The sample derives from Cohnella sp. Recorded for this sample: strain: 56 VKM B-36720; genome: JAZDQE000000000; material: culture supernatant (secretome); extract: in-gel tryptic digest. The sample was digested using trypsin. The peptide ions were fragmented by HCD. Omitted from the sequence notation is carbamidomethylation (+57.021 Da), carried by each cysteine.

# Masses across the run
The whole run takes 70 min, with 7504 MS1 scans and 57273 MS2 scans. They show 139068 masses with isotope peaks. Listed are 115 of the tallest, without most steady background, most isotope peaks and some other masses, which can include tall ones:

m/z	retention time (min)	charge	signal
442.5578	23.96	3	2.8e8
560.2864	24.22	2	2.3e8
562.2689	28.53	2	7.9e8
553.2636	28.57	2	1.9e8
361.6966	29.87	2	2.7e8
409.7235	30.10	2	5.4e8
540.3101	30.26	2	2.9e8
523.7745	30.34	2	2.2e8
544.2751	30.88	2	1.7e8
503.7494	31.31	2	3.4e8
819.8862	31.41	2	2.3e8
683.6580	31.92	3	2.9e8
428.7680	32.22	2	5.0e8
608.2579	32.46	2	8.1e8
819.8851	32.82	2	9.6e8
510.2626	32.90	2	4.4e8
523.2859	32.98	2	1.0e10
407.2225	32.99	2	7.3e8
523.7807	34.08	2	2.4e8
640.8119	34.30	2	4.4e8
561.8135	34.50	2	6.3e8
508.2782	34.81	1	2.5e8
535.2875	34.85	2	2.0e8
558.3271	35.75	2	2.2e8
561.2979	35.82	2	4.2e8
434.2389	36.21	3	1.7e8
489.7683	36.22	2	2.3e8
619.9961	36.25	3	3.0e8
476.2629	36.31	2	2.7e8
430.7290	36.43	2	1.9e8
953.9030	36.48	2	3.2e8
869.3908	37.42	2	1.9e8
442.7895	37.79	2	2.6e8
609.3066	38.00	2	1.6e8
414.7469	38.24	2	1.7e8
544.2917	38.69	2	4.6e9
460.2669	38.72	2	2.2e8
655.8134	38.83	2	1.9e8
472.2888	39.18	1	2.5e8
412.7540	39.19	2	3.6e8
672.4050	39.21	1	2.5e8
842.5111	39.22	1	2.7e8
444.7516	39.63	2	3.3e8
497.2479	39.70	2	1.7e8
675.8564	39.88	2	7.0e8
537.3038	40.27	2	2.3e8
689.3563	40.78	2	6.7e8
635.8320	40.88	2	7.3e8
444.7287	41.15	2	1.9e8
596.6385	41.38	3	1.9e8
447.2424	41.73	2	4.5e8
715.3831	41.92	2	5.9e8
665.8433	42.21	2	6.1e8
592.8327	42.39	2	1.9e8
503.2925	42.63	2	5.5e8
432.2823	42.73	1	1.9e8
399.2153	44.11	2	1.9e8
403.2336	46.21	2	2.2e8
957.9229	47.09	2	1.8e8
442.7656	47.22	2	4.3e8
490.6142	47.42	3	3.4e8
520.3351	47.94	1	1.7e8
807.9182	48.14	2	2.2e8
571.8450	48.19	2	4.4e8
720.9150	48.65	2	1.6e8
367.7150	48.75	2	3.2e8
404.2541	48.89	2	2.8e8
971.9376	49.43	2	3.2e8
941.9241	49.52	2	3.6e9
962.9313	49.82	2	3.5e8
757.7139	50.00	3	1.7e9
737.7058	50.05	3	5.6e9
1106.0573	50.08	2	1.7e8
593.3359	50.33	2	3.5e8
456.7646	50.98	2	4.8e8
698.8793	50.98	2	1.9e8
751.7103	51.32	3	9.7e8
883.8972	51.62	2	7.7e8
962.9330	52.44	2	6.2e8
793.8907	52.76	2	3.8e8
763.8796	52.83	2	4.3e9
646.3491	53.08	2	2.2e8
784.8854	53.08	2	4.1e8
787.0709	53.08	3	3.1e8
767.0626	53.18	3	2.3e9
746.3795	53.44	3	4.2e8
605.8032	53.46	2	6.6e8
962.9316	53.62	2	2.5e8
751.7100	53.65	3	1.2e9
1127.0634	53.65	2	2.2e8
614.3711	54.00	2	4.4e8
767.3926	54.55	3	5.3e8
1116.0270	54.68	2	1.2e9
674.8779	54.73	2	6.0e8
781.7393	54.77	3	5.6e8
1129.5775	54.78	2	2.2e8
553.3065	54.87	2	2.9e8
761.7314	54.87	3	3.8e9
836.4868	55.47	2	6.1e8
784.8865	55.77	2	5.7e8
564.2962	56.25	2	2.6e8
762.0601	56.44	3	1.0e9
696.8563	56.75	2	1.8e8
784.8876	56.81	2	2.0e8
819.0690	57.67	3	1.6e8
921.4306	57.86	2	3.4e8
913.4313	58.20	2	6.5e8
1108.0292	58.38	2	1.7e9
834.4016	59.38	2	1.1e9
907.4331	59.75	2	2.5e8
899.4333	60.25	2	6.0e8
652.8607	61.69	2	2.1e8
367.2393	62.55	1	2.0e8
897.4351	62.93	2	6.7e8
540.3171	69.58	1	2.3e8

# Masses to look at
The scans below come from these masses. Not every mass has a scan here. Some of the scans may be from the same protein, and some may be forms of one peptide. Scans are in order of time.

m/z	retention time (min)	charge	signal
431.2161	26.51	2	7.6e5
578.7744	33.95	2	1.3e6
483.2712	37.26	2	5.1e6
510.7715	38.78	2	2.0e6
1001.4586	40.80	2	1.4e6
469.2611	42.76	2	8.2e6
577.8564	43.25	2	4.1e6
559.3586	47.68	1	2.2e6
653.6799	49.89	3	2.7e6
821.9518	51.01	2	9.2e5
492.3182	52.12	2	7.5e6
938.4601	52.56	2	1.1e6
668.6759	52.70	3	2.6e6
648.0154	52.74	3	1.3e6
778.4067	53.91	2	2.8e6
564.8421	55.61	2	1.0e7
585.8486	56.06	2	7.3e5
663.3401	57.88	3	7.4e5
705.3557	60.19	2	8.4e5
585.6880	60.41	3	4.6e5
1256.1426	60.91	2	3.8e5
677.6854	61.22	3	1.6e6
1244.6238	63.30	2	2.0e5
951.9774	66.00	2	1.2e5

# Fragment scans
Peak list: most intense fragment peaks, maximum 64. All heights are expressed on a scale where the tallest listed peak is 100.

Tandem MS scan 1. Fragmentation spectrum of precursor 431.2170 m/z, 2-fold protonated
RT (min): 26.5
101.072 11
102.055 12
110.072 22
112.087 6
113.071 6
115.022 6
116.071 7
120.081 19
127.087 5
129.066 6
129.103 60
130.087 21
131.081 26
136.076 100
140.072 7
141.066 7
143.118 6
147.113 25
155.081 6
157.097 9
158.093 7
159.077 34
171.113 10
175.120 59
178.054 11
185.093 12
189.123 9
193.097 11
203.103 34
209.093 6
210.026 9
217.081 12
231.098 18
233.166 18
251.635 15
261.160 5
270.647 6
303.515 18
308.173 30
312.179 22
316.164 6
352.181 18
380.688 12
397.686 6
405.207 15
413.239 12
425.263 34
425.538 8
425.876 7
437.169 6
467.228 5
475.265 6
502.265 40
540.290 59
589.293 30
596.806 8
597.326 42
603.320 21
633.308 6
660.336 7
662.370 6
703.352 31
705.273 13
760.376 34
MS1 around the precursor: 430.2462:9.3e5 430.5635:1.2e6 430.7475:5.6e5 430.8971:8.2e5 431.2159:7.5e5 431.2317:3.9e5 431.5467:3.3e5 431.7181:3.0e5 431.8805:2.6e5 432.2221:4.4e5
Annotated peaks: 110.07 -> immonium H, 112.09 -> immonium R-NH3, 131.08 -> a2, 136.08 -> immonium Y, 141.07 -> b2-H2O, 158.09 -> y1-NH3, 159.08 -> b2, 175.12 -> y1, 270.65 -> y4(2+), 312.18 -> y2, 352.18 -> y5(2+), 380.69 -> y6(2+), 425.26 -> y3, 437.17 -> b4, 540.29 -> y4, 703.35 -> y5, 760.38 -> y6
Peptide: TGYDLHR, 0.99
Protein: DNA polymerase I (polA, A0ABT6TJW2, Cohnella hashimotonis)

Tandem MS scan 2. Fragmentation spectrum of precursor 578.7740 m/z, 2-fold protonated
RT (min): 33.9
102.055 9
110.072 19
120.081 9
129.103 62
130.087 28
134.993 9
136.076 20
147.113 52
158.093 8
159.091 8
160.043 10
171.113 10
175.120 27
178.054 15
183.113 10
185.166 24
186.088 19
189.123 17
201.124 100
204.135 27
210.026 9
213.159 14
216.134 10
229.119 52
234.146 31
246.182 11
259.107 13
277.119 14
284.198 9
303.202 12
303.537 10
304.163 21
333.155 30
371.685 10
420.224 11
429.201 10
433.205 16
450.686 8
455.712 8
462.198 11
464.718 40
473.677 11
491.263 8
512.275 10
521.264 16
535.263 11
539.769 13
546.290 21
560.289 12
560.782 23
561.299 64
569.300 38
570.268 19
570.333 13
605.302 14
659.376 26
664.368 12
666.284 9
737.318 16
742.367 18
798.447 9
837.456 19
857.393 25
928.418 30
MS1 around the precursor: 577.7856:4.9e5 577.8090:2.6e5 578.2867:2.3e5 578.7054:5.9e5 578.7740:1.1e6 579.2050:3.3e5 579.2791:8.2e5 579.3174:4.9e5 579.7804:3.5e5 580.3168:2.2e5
Annotated peaks: 110.07 -> immonium H, 129.10 -> y1-H2O, 130.09 -> y1-NH3, 147.11 -> y1, 158.09 -> internal NA-CO, 159.09 -> immonium W, 186.09 -> internal NA, 201.12 -> a2, 216.13 -> y2-H2O, 229.12 -> b2, 234.15 -> y2, 371.69 -> y6(2+), 420.22 -> y3, 429.20 -> y7(2+), 455.71 -> y8-H2O(2+), 462.20 -> b8(2+), 464.72 -> y8(2+), 491.26 -> y4, 521.26 -> y9(2+), 570.27 -> parent-NH3(2+), 605.30 -> y5, 666.28 -> b6, 737.32 -> b7, 742.37 -> y6, 857.39 -> y7, 928.42 -> y8
Peptide: DLADHNAWSK, 0.99
Protein: ABC transporter substrate-binding protein (KB449_32955, A0ABT6TSF5, Cohnella hashimotonis)

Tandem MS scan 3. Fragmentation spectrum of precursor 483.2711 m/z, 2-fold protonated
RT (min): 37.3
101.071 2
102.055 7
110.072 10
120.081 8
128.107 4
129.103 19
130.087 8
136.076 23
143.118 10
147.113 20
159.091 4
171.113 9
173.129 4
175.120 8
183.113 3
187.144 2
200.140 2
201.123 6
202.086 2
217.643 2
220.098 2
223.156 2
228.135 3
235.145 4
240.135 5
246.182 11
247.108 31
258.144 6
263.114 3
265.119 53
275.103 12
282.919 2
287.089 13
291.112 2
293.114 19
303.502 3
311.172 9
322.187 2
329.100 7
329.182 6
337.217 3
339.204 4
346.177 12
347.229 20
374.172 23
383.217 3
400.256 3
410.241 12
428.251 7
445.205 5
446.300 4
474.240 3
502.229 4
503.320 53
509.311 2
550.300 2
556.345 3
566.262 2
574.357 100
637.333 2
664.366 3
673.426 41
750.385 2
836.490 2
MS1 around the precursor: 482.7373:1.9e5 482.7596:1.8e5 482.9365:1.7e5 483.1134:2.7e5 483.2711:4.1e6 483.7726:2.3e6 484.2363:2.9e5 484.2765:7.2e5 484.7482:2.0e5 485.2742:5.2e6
Annotated peaks: 102.06 -> a1, 129.10 -> y1-H2O, 130.09 -> y1-NH3, 136.08 -> immonium Y, 143.12 -> internal VA-CO, 147.11 -> y1, 171.11 -> internal VA, 173.13 -> internal VT-CO, 183.11 -> internal VT-H2O, 201.12 -> internal VT, 228.14 -> internal VAG, 240.14 -> internal GVT-H2O, 246.18 -> y2, 258.14 -> internal GVT, 265.12 -> a2, 275.10 -> b2-H2O, 293.11 -> b2, 329.18 -> internal AGVT, 337.22 -> y7(2+), 347.23 -> y3, 374.17 -> b3-H2O, 445.21 -> b4-H2O, 446.30 -> y4, 502.23 -> b5-H2O, 503.32 -> y5, 556.35 -> y6-H2O, 574.36 -> y6, 673.43 -> y7, 836.49 -> y8
Peptide: EYVAGVTVK, 0.99
Protein: S-layer homology domain-containing protein (KB449_11300, A0ABT6TFD7, Cohnella hashimotonis)

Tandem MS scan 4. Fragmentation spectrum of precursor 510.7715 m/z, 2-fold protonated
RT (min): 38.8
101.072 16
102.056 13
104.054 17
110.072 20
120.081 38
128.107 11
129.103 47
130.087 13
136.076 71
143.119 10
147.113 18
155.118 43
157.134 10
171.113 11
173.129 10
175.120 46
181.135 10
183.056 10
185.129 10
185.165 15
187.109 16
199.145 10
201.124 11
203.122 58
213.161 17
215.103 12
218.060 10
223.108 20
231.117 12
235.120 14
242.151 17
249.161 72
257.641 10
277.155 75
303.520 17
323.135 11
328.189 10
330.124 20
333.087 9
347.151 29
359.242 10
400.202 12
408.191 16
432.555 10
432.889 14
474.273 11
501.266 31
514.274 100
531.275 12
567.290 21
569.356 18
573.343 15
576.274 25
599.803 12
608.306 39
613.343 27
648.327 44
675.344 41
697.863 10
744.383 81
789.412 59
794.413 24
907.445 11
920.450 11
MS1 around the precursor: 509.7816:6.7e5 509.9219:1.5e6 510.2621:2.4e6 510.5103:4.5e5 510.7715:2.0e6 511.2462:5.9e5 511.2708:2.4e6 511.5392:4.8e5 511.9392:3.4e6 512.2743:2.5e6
Annotated peaks: 101.07 -> immonium Q, 104.05 -> immonium M, 136.08 -> immonium Y, 175.12 -> y1, 249.16 -> a2, 257.64 -> y4(2+), 277.16 -> b2, 514.27 -> y4, 613.34 -> y5, 744.38 -> y6, 907.45 -> y7
Peptide: LYMVPQNR, 0.99
Protein: ABC transporter substrate-binding protein (KB449_32955, A0ABT6TSF5, Cohnella hashimotonis)

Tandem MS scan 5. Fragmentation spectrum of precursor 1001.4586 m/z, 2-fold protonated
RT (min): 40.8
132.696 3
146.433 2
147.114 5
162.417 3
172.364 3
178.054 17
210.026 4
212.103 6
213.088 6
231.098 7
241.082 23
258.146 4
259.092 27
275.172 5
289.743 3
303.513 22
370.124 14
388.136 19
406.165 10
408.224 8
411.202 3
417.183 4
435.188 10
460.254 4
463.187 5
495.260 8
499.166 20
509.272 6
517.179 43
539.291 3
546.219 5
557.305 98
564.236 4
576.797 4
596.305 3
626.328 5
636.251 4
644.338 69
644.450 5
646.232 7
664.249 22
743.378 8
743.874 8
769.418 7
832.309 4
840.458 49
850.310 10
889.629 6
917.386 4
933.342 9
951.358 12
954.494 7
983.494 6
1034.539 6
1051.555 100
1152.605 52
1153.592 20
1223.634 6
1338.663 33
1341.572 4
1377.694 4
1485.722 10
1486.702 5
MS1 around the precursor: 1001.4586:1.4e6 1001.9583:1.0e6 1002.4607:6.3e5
Annotated peaks: no assignments
Peptide: no reliable match

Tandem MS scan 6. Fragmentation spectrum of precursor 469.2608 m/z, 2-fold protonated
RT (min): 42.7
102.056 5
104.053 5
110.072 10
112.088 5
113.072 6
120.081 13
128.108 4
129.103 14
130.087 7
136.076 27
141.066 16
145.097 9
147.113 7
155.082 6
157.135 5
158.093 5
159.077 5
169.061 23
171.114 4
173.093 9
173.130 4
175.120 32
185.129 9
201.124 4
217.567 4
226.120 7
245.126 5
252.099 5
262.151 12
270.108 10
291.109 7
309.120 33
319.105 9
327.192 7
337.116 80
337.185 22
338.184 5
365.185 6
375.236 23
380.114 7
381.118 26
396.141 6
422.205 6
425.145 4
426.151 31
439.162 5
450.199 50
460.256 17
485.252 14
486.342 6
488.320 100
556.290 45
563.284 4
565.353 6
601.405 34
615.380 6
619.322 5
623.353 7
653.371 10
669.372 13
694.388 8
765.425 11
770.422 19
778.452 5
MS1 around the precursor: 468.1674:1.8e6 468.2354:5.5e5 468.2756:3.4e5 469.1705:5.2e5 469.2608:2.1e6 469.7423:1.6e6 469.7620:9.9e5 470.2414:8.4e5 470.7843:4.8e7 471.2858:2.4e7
Annotated peaks: 112.09 -> immonium R-NH3, 120.08 -> immonium F, 145.10 -> a2, 155.08 -> b2-H2O, 158.09 -> y1-NH3, 173.09 -> b2, 175.12 -> y1, 226.12 -> b3-H2O, 245.13 -> y2-NH3, 262.15 -> y2, 460.26 -> parent-H2O(2+), 623.35 -> y5, 694.39 -> y6, 765.43 -> y7
Peptide: ATAATLFSR, 0.95
Protein: S-layer homology domain-containing protein (KB449_11300, A0ABT6TFD7, Cohnella hashimotonis)

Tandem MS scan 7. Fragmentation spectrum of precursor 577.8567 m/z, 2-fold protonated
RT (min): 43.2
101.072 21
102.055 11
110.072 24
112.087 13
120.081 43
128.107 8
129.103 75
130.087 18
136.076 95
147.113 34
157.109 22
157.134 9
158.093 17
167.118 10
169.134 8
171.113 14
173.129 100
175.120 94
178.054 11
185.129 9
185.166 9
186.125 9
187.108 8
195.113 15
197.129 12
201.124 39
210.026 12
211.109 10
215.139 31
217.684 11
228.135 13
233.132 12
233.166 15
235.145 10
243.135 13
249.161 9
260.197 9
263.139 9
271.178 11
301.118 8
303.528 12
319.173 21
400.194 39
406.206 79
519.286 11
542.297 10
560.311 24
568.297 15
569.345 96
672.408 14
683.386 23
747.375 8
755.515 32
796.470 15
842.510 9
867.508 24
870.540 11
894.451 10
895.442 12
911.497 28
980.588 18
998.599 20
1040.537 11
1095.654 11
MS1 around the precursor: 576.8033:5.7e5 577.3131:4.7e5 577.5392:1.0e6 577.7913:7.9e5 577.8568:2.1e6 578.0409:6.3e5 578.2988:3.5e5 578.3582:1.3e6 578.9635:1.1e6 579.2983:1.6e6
Annotated peaks: 101.07 -> immonium Q, 112.09 -> immonium R-NH3, 157.11 -> y1-H2O, 158.09 -> y1-NH3, 175.12 -> y1, 271.18 -> y2-NH3, 400.19 -> b3, 569.35 -> parent-NH3(2+), 683.39 -> b6, 755.52 -> y7, 796.47 -> b7, 867.51 -> b8, 870.54 -> y8, 980.59 -> b9, 998.60 -> y9
Peptide: RQDAVIIAIR, 0.99
Protein: S-layer homology domain-containing protein (KB449_11300, A0ABT6TFD7, Cohnella hashimotonis)

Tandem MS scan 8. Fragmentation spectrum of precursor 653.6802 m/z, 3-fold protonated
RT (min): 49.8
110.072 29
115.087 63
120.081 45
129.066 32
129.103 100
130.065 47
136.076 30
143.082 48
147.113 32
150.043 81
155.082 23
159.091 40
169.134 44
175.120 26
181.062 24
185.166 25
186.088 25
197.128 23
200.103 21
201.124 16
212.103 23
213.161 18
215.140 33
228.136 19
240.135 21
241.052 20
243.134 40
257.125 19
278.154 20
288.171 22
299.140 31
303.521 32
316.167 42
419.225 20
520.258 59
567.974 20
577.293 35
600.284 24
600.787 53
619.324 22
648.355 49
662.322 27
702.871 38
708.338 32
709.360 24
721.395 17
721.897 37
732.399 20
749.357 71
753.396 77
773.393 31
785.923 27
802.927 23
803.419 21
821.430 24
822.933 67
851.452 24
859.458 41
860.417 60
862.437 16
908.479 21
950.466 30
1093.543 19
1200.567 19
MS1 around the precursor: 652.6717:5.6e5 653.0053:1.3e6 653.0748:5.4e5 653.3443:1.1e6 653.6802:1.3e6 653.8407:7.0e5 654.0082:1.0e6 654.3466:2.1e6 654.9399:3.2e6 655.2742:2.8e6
Annotated peaks: 110.07 -> immonium H, 115.09 -> a2, 120.08 -> immonium F, 143.08 -> b2, 175.12 -> y1, 186.09 -> internal AGG, 200.10 -> b3, 212.10 -> y3(2+), 257.13 -> b4, 520.26 -> y4, 619.32 -> y5, 702.87 -> y12(2+), 721.40 -> y13-CH4SO(2+), 721.90 -> y13-CH4SO(2+) M+1, 753.40 -> y13(2+), 802.93 -> y14(2+), 851.45 -> y15(2+), 908.48 -> y17(2+)
Peptide: AAGGPVTVSFTTHLVPM(ox)TR picked at isotope +1, 0.95
Protein: N-acetyl-gamma-glutamyl-phosphate reductase (argC, A0ABT6TU42, Cohnella hashimotonis)

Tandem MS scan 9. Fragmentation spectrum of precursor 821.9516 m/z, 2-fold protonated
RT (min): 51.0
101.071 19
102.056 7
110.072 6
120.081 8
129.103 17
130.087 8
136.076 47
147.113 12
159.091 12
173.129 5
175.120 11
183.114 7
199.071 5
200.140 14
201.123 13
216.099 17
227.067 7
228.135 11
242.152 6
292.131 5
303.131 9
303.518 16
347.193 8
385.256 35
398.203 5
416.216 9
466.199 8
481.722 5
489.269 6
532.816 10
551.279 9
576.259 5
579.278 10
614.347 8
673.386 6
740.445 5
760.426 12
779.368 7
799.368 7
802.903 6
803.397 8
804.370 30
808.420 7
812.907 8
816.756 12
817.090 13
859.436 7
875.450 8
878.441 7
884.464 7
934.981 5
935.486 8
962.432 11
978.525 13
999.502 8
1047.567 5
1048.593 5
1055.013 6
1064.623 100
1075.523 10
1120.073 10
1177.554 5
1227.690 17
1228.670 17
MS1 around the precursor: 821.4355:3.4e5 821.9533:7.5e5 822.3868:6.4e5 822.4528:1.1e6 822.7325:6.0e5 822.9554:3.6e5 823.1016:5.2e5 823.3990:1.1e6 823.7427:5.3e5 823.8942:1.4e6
Annotated peaks: 101.07 -> immonium Q, 136.08 -> immonium Y, 173.13 -> a2, 175.12 -> y1, 183.11 -> b2-H2O, 201.12 -> b2, 303.13 -> internal SSQ, 385.26 -> y3, 398.20 -> b4-H2O, 416.22 -> b4, 532.82 -> y9(2+), 579.28 -> b5, 614.35 -> y10(2+), 740.45 -> y6, 1064.62 -> y9, 1227.69 -> y10
Peptide: LSSQYPNLQNIPIR, 0.90
Protein: DNA polymerase I (polA, A0ABT6TJW2, Cohnella hashimotonis)

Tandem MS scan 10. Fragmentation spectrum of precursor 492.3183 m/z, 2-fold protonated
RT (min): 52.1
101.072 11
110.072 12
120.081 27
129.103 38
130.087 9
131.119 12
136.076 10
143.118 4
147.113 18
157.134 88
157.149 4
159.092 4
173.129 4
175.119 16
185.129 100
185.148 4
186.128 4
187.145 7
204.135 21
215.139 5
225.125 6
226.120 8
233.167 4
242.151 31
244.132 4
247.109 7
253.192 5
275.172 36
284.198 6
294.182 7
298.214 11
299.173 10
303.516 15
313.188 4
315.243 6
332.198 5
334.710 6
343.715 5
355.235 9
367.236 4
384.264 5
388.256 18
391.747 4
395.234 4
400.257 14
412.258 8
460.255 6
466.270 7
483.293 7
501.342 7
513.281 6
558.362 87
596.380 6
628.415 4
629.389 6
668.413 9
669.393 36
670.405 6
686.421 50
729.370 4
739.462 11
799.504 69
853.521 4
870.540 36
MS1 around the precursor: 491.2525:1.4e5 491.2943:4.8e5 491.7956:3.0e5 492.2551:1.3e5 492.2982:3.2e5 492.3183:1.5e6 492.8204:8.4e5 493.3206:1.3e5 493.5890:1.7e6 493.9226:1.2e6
Annotated peaks: 101.07 -> immonium Q, 129.10 -> y1-H2O, 130.09 -> y1-NH3, 147.11 -> y1, 157.13 -> a2, 185.13 -> b2, 204.14 -> y2, 242.15 -> internal LQ, 275.17 -> y3, 284.20 -> internal GLI, 298.21 -> b3, 299.17 -> internal LQG, 313.19 -> internal ALQ, 343.72 -> y7(2+), 355.24 -> internal GLIA, 388.26 -> y4, 391.75 -> y8-NH3(2+), 400.26 -> y8(2+), 412.26 -> internal LQGL, 466.27 -> b5-NH3, 483.29 -> b5, 501.34 -> y5, 558.36 -> y6, 596.38 -> b6, 669.39 -> y7-NH3, 686.42 -> y7, 799.50 -> y8, 853.52 -> y9-NH3, 870.54 -> y9
Peptide: LALQGLIAGK, 0.99
Protein: S-layer homology domain-containing protein (KB449_11300, A0ABT6TFD7, Cohnella hashimotonis)

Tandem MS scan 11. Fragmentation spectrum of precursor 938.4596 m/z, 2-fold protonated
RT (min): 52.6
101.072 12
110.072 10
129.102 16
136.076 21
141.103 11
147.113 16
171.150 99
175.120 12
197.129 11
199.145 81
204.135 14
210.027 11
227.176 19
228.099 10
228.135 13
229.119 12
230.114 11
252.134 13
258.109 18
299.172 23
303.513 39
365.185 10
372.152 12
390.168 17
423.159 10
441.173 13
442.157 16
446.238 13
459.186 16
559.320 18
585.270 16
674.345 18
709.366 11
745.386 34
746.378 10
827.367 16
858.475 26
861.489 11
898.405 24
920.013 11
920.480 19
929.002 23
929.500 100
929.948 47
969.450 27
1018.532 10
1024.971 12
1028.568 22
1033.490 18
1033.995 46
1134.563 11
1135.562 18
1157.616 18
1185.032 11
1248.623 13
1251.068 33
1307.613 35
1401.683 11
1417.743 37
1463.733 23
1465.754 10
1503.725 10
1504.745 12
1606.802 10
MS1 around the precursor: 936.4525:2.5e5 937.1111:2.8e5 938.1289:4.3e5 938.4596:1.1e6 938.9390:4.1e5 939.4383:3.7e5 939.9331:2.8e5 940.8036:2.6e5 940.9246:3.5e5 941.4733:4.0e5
Annotated peaks: 101.07 -> a1, 129.10 -> y1-H2O, 136.08 -> immonium Y, 147.11 -> y1, 204.14 -> y2, 230.11 -> a2, 258.11 -> b2, 372.15 -> b3, 390.17 -> internal PYE, 441.17 -> b4-H2O, 442.16 -> b4-NH3, 446.24 -> y4, 459.19 -> b4, 559.32 -> y5, 674.35 -> y6, 709.37 -> y13(2+), 745.39 -> y7, 858.48 -> y8, 929.50 -> y9, 929.95 -> parent-NH3(2+), 1028.57 -> y10, 1157.62 -> y11, 1417.74 -> y13, 1504.75 -> y14
Peptide: QENSPYEVALADINQGK, 0.99
Protein: ABC transporter substrate-binding protein (KB449_32955, A0ABT6TSF5, Cohnella hashimotonis)

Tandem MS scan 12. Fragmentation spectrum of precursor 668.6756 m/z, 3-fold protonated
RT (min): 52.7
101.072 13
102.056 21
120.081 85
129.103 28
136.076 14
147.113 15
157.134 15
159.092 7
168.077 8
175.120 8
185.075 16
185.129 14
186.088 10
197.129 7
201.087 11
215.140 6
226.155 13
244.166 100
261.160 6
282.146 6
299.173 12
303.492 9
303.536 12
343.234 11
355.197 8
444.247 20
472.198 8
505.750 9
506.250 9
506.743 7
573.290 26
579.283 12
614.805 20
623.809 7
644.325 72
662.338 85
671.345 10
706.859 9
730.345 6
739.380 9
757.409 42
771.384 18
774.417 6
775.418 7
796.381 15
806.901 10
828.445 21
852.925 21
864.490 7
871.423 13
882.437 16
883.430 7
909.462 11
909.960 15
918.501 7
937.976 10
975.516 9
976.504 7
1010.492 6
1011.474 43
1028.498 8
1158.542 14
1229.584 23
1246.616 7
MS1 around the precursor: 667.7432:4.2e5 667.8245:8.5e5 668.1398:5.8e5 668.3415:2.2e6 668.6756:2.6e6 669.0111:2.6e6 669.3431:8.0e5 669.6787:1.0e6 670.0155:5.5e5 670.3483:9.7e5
Annotated peaks: 102.06 -> a1, 120.08 -> immonium F, 129.10 -> y1-H2O, 147.11 -> y1, 157.13 -> internal AL-CO, 185.13 -> internal AL, 201.09 -> internal AE, 226.16 -> y2-H2O, 244.17 -> y2, 282.15 -> b3-H2O, 355.20 -> y3-H2O, 444.25 -> y4, 573.29 -> y5, 644.33 -> y6, 757.41 -> y7, 796.38 -> y14(2+), 828.45 -> y8, 852.93 -> y15(2+), 882.44 -> b8-H2O, 909.46 -> y16(2+), 909.96 -> y16(2+) M+1, 937.98 -> y17(2+), 975.52 -> y9, 1011.47 -> b9-H2O, 1158.54 -> b10-H2O, 1229.58 -> b11-H2O
Peptide: EGLLSRN(deam)EEFALAEAEPK, 0.90
Protein: S-layer homology domain-containing protein (KB449_11300, A0ABT6TFD7, Cohnella hashimotonis)

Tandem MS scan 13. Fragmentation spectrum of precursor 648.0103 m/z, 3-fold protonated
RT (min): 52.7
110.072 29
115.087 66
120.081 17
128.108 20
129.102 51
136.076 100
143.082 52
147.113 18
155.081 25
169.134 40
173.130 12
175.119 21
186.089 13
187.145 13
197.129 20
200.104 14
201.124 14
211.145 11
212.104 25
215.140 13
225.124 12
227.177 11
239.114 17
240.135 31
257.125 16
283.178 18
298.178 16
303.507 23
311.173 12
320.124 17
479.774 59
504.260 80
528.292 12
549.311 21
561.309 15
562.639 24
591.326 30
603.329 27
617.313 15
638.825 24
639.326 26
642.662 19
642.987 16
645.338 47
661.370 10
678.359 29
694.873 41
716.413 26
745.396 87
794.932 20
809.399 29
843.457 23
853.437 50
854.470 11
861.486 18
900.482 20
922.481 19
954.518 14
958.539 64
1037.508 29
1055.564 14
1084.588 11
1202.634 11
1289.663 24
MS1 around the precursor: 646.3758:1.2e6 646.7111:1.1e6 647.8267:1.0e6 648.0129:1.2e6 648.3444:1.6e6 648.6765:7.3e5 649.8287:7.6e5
Annotated peaks: 110.07 -> immonium H, 115.09 -> a2, 120.08 -> immonium F, 143.08 -> b2, 175.12 -> y1, 186.09 -> internal AGG, 200.10 -> b3, 212.10 -> internal GGP, 239.11 -> b4-H2O, 257.13 -> b4, 298.18 -> internal PVT, 311.17 -> internal GGPV, 504.26 -> y4, 528.29 -> y9(2+), 603.33 -> y5, 645.34 -> y11(2+), 694.87 -> y12(2+), 716.41 -> y6, 745.40 -> y13(2+), 794.93 -> y14(2+), 843.46 -> y15(2+), 900.48 -> y17(2+), 954.52 -> y8, 1055.56 -> y9, 1202.63 -> y10, 1289.66 -> y11
Peptide: AAGGPVTVSFTTHLVPMTR, 0.90
Protein: N-acetyl-gamma-glutamyl-phosphate reductase (argC, A0ABT6TU42, Cohnella hashimotonis)

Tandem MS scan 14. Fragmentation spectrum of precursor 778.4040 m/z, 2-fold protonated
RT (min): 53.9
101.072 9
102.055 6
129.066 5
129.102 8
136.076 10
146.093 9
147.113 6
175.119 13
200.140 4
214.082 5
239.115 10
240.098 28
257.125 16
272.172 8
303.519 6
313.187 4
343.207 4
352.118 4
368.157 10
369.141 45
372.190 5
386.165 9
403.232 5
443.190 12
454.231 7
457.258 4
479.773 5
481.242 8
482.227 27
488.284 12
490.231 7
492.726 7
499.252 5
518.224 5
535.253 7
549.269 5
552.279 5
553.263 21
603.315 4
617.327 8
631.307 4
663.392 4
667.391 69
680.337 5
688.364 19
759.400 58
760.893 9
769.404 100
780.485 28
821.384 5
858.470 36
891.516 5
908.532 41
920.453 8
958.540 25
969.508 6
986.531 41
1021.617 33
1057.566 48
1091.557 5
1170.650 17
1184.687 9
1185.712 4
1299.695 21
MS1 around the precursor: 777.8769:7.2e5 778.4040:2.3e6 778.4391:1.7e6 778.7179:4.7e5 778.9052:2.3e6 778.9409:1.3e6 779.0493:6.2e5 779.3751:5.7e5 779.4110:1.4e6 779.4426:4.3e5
Annotated peaks: 101.07 -> a1, 102.06 -> immonium E, 175.12 -> y1, 239.12 -> b2-H2O, 240.10 -> b2-NH3, 257.13 -> b2, 313.19 -> internal LAQ, 368.16 -> b3-H2O, 369.14 -> b3-NH3, 386.17 -> b3, 481.24 -> b4-H2O, 482.23 -> b4-NH3, 488.28 -> y4, 499.25 -> b4, 552.28 -> b5-H2O, 553.26 -> b5-NH3, 617.33 -> y5, 680.34 -> b6-H2O, 688.36 -> y6, 759.40 -> y7, 769.40 -> parent-H2O(2+), 858.47 -> y8, 969.51 -> y9-NH3, 986.53 -> y9, 1057.57 -> y10, 1170.65 -> y11, 1299.70 -> y12
Peptide: QQELAQVAAEALER, 0.90
Protein: LysM peptidoglycan-binding domain-containing protein (KB449_07735, A0ABT6TG90, Cohnella hashimotonis)

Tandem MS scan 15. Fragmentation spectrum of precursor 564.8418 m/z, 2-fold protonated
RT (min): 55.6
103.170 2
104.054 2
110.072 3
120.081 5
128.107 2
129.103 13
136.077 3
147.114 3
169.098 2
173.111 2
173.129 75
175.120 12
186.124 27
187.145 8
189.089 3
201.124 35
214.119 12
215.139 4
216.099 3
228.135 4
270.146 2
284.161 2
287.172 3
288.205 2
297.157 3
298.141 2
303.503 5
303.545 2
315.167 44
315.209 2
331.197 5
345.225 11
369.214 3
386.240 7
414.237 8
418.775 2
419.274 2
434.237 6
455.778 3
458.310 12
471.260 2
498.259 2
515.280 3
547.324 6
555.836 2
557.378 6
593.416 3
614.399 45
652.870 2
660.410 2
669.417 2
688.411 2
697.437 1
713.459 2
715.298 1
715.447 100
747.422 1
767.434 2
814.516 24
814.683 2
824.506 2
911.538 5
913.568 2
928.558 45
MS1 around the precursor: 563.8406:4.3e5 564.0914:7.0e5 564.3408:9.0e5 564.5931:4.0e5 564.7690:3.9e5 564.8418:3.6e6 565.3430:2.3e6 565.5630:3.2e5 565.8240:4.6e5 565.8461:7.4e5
Annotated peaks: 173.13 -> a2, 175.12 -> y1, 186.12 -> internal NV-CO, 201.12 -> b2, 214.12 -> internal NV, 228.14 -> internal LN, 287.17 -> a3, 288.21 -> y2, 297.16 -> b3-H2O, 298.14 -> b3-NH3, 315.17 -> b3, 345.23 -> y3, 386.24 -> a4, 414.24 -> b4, 455.78 -> y9-H2O(2+), 458.31 -> y4, 498.26 -> b5-NH3, 515.28 -> b5, 555.84 -> parent-H2O(2+), 557.38 -> y5, 614.40 -> y6, 697.44 -> y7-H2O, 715.45 -> y7, 767.43 -> b8-NH3, 814.52 -> y8, 911.54 -> y9-NH3, 928.56 -> y9
Peptide: SLNVTGVLGLR, 0.99
Protein: LysM peptidoglycan-binding domain-containing protein (KB449_07735, A0ABT6TG90, Cohnella hashimotonis)

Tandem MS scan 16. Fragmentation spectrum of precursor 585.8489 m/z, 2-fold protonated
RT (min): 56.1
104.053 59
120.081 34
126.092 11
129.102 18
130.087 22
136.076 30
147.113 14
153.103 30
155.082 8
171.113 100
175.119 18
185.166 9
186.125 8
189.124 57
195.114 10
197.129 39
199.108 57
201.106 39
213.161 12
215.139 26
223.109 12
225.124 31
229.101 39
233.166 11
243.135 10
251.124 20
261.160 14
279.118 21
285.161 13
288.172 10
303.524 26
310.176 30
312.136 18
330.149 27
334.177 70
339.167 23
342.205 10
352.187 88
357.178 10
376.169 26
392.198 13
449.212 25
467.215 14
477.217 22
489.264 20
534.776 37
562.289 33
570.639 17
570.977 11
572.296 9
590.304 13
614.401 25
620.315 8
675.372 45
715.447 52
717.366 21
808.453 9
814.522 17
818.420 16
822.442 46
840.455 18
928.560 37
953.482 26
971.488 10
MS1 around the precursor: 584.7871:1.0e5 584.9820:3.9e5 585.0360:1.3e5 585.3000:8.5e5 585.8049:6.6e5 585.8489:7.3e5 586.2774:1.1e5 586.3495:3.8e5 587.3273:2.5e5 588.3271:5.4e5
Compared with scan 15, this peptide measures about 42.01 Da heavier. Recurring here: that scan's y1, y6, y7, y8 and y9. Shifted by that mass: scan 15's b2 to 243.14, b3 to 357.18.
Annotated peaks: 175.12 -> y1, 215.14 -> a2, 225.12 -> b2-H2O, 243.14 -> b2, 339.17 -> b3-H2O, 357.18 -> b3, 614.40 -> y6, 715.45 -> y7, 808.45 -> b8-H2O, 814.52 -> y8, 928.56 -> y9
Peptide: (ac)-SLNVTGVLGLR, 0.75; something unlisted, 0.25
Protein: LysM peptidoglycan-binding domain-containing protein (KB449_07735, A0ABT6TG90, Cohnella hashimotonis), if the peptide is right

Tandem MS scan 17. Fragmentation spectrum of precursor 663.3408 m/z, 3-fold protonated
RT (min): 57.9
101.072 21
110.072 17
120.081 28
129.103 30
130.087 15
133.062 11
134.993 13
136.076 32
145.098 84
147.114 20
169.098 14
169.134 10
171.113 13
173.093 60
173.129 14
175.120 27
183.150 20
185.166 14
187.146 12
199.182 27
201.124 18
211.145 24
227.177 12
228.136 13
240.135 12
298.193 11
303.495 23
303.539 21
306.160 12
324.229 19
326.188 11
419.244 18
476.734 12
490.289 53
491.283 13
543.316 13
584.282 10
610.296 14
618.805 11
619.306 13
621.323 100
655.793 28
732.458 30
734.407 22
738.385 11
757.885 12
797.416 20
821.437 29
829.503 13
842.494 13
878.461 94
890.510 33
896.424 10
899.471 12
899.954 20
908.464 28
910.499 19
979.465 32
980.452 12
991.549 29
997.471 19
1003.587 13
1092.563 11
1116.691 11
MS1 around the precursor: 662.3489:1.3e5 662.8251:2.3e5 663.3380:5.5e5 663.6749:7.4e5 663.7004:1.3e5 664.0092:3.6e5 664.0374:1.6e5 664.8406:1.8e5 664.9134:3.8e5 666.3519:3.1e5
Annotated peaks: 110.07 -> immonium H, 145.10 -> a2, 171.11 -> internal LG, 173.09 -> b2, 173.13 -> internal SI-CO, 175.12 -> y1, 201.12 -> internal SI, 306.16 -> y2, 419.24 -> y3, 490.29 -> y4, 757.89 -> y14(2+), 821.44 -> y7, 878.46 -> y8, 896.42 -> b9, 899.47 -> y17-H2O(2+), 899.95 -> y17-NH3(2+), 908.46 -> y17(2+), 979.47 -> b10-H2O, 980.45 -> b10-NH3, 991.55 -> y9, 997.47 -> b10
Peptide: TASITHNNGTLGALM(ox)ALMR, 0.99
Protein: ABC transporter substrate-binding protein (KB449_32955, A0ABT6TSF5, Cohnella hashimotonis)

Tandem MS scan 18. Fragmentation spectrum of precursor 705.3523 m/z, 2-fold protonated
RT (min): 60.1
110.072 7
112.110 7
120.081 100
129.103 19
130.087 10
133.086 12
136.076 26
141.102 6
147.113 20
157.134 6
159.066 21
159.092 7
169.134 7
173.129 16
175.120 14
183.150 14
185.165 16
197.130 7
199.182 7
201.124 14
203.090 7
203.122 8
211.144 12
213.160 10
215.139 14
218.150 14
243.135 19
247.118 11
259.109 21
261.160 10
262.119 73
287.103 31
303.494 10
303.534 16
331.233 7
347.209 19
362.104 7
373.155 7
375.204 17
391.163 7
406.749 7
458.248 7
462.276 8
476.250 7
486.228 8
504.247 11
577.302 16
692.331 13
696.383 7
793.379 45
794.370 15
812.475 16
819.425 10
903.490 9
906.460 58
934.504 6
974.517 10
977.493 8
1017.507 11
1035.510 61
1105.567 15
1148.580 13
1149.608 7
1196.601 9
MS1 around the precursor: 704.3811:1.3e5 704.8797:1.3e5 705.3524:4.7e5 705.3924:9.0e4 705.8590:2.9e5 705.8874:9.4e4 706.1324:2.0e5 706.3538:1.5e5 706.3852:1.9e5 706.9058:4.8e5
Annotated peaks: 120.08 -> immonium F, 129.10 -> y1-H2O, 130.09 -> y1-NH3, 147.11 -> y1, 197.13 -> internal LT-H2O, 201.12 -> y2-NH3, 215.14 -> internal LT, 218.15 -> y2, 243.14 -> internal LE, 261.16 -> internal FL, 262.12 -> b3, 331.23 -> y3, 347.21 -> a4, 362.10 -> internal DDM, 375.20 -> b4, 462.28 -> y4, 476.25 -> a5, 504.25 -> b5, 577.30 -> y5, 692.33 -> y6, 793.38 -> y7, 906.46 -> y8, 1017.51 -> y9-H2O, 1035.51 -> y9, 1148.58 -> y10
Peptide: GGFLELTDDMLAK, 0.99
Protein: ABC transporter substrate-binding protein (KB449_32955, A0ABT6TSF5, Cohnella hashimotonis)

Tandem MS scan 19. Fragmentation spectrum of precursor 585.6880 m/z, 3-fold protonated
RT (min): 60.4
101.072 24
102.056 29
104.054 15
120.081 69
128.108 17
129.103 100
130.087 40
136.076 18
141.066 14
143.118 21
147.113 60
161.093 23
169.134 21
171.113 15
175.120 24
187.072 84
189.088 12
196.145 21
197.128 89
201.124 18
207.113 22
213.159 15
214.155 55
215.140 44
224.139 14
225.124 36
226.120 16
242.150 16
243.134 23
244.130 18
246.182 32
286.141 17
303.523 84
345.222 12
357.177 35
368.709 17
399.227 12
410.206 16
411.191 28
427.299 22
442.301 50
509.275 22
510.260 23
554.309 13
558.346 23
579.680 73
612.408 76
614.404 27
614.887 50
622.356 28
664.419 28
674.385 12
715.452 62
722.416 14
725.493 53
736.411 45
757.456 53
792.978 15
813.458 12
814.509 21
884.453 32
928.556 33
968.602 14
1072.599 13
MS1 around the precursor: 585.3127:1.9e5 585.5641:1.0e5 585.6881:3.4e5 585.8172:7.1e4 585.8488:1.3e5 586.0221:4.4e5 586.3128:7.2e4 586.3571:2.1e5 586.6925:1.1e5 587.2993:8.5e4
Annotated peaks: 101.07 -> a1, 102.06 -> immonium E, 120.08 -> immonium F, 129.10 -> y1-H2O, 130.09 -> y1-NH3, 143.12 -> internal LG-CO, 147.11 -> y1, 169.13 -> internal PV-CO, 171.11 -> internal LG, 187.07 -> internal GE, 197.13 -> internal PV, 213.16 -> internal VL, 214.16 -> a2, 224.14 -> b2-H2O, 225.12 -> b2-NH3, 242.15 -> b2, 244.13 -> internal DK, 246.18 -> y2, 286.14 -> internal GEV, 399.23 -> internal LGEV, 410.21 -> b4-H2O, 411.19 -> b4-NH3, 427.30 -> y8(2+), 442.30 -> y4, 509.28 -> b5-H2O, 510.26 -> b5-NH3, 558.35 -> y10(2+), 579.68 -> parent-H2O(3+), 612.41 -> y6, 614.89 -> y11(2+), 622.36 -> b6-H2O, 664.42 -> y12(2+), 725.49 -> y7, 757.46 -> y14(2+), 884.45 -> b8-H2O, 968.60 -> y9
Peptide: QLGEVLFDKLGLPVVK, 0.99
Protein: DNA polymerase I (polA, A0ABT6TJW2, Cohnella hashimotonis)

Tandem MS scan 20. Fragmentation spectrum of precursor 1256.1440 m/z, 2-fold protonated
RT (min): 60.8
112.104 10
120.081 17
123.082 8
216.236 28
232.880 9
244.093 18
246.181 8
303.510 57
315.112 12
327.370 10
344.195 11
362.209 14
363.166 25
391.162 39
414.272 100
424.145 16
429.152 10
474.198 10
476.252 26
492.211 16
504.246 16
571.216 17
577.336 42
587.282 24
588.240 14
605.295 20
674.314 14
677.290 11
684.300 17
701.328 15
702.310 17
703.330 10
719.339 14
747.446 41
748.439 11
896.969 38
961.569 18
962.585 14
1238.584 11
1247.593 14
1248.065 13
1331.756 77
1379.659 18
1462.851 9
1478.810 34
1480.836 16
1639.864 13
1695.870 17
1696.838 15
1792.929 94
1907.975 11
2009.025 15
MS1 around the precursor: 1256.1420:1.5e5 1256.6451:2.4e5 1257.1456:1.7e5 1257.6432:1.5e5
Annotated peaks: no assignments
Peptide: no reliable match

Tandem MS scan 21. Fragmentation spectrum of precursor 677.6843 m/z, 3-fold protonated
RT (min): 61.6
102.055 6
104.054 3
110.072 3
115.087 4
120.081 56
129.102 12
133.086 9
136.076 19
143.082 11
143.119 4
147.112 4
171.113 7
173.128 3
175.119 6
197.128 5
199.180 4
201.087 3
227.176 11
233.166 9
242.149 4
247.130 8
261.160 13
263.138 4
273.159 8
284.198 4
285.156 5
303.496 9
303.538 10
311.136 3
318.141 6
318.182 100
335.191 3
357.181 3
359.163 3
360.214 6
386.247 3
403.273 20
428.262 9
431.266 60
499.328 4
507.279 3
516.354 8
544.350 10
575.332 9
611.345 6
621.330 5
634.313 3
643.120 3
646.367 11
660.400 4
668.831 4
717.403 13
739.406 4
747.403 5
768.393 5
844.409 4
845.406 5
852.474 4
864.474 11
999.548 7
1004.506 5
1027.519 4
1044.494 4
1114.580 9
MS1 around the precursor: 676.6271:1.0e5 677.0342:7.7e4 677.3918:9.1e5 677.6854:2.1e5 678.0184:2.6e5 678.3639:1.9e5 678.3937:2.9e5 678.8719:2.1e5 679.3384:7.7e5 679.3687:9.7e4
Annotated peaks: 102.06 -> immonium E, 120.08 -> immonium F, 136.08 -> immonium Y, 175.12 -> y1, 428.26 -> y4, 575.33 -> y5, 634.31 -> b6, 646.37 -> y6, 717.40 -> y7, 747.40 -> b7, 864.47 -> y8, 1004.51 -> b9
Peptide: KEAASFIEQYFAAFPGVR, 0.98
Protein: DNA polymerase I (polA, A0ABT6TJW2, Cohnella hashimotonis)

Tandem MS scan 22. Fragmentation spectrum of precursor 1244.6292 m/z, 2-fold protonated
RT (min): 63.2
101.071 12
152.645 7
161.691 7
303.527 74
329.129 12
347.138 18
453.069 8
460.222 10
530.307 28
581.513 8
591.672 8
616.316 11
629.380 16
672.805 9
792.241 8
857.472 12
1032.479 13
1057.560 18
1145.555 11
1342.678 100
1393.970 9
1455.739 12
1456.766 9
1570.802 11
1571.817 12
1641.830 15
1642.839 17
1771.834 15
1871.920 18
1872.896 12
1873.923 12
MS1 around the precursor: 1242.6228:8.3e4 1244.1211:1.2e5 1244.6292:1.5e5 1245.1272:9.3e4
Annotated peaks: no assignments
Peptide: no peptide assigned

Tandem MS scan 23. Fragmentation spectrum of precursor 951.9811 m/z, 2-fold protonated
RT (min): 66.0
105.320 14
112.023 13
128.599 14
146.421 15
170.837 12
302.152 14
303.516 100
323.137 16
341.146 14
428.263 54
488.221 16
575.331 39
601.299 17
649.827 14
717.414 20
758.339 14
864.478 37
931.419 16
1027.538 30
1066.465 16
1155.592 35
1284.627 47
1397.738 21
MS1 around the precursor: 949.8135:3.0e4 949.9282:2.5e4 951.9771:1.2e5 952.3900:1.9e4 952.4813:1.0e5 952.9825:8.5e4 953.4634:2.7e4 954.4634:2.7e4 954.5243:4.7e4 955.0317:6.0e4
Compared with scan 21, this peptide measures about 128.08 Da lighter. Shared peaks include scan 21's y4, y5, y7 and y8.
Annotated peaks: 302.15 -> internal FPG, 341.15 -> b4-H2O, 428.26 -> y4, 488.22 -> b5-H2O, 575.33 -> y5, 601.30 -> b6-H2O, 717.41 -> y7, 864.48 -> y8, 1027.54 -> y9, 1155.59 -> y10, 1284.63 -> y11, 1397.74 -> y12
Peptide: EAASFIEQYFAAFPGVR, 0.99
Protein: DNA polymerase I (polA, A0ABT6TJW2, Cohnella hashimotonis)

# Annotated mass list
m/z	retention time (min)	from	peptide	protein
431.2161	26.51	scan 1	TGYDLHR	polA
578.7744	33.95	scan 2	DLADHNAWSK	ABC transporter substrate-binding protein (A0ABT6TSF5)
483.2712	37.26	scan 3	EYVAGVTVK	S-layer homology domain-containing protein (A0ABT6TFD7)
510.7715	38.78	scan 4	LYMVPQNR	ABC transporter substrate-binding protein (A0ABT6TSF5)
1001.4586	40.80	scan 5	unknown	-
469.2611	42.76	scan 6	ATAATLFSR	S-layer homology domain-containing protein (A0ABT6TFD7)
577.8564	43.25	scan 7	RQDAVIIAIR	S-layer homology domain-containing protein (A0ABT6TFD7)
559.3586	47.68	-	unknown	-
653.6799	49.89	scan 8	AAGGPVTVSFTTHLVPM(ox)TR picked at isotope +1	argC
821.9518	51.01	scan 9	LSSQYPNLQNIPIR	polA
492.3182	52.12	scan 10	LALQGLIAGK	S-layer homology domain-containing protein (A0ABT6TFD7)
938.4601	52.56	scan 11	QENSPYEVALADINQGK	ABC transporter substrate-binding protein (A0ABT6TSF5)
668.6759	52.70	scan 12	EGLLSRN(deam)EEFALAEAEPK	S-layer homology domain-containing protein (A0ABT6TFD7)
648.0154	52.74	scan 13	AAGGPVTVSFTTHLVPMTR	argC
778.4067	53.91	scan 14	QQELAQVAAEALER	LysM peptidoglycan-binding domain-containing protein (A0ABT6TG90)
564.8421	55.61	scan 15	SLNVTGVLGLR	LysM peptidoglycan-binding domain-containing protein (A0ABT6TG90)
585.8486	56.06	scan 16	(ac)-SLNVTGVLGLR (uncertain)	LysM peptidoglycan-binding domain-containing protein (A0ABT6TG90), if the peptide is right
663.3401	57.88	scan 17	TASITHNNGTLGALM(ox)ALMR	ABC transporter substrate-binding protein (A0ABT6TSF5)
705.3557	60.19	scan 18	GGFLELTDDMLAK	ABC transporter substrate-binding protein (A0ABT6TSF5)
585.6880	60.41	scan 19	QLGEVLFDKLGLPVVK	polA
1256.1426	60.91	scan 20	unknown	-
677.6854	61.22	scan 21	KEAASFIEQYFAAFPGVR	polA
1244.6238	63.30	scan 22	unknown	-
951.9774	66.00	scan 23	EAASFIEQYFAAFPGVR	polA

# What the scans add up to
- Scans 1, 9, 19, 21 and 23: 5 peptides of DNA polymerase I (polA, A0ABT6TJW2, Cohnella hashimotonis). These scans cover residues 393-399, 557-572, 640-653 and 754-771 of its 900 residues.
- Scans 2, 4, 11, 17 and 18: 5 peptides of ABC transporter substrate-binding protein (KB449_32955, A0ABT6TSF5, Cohnella hashimotonis). These scans cover residues 146-158, 181-188, 295-304 and 322-357 of its 533 residues.
- Scans 3, 6, 7, 10 and 12: 5 peptides of S-layer homology domain-containing protein (KB449_11300, A0ABT6TFD7, Cohnella hashimotonis). These scans cover residues 55-64, 77-86, 122-139, 211-219 and 495-503 of its 902 residues.
- Scans 14 and 15: 2 peptides of LysM peptidoglycan-binding domain-containing protein (KB449_07735, A0ABT6TG90, Cohnella hashimotonis). These scans cover residues 138-148 and 284-297 of its 558 residues. Scan 16 may belong here too.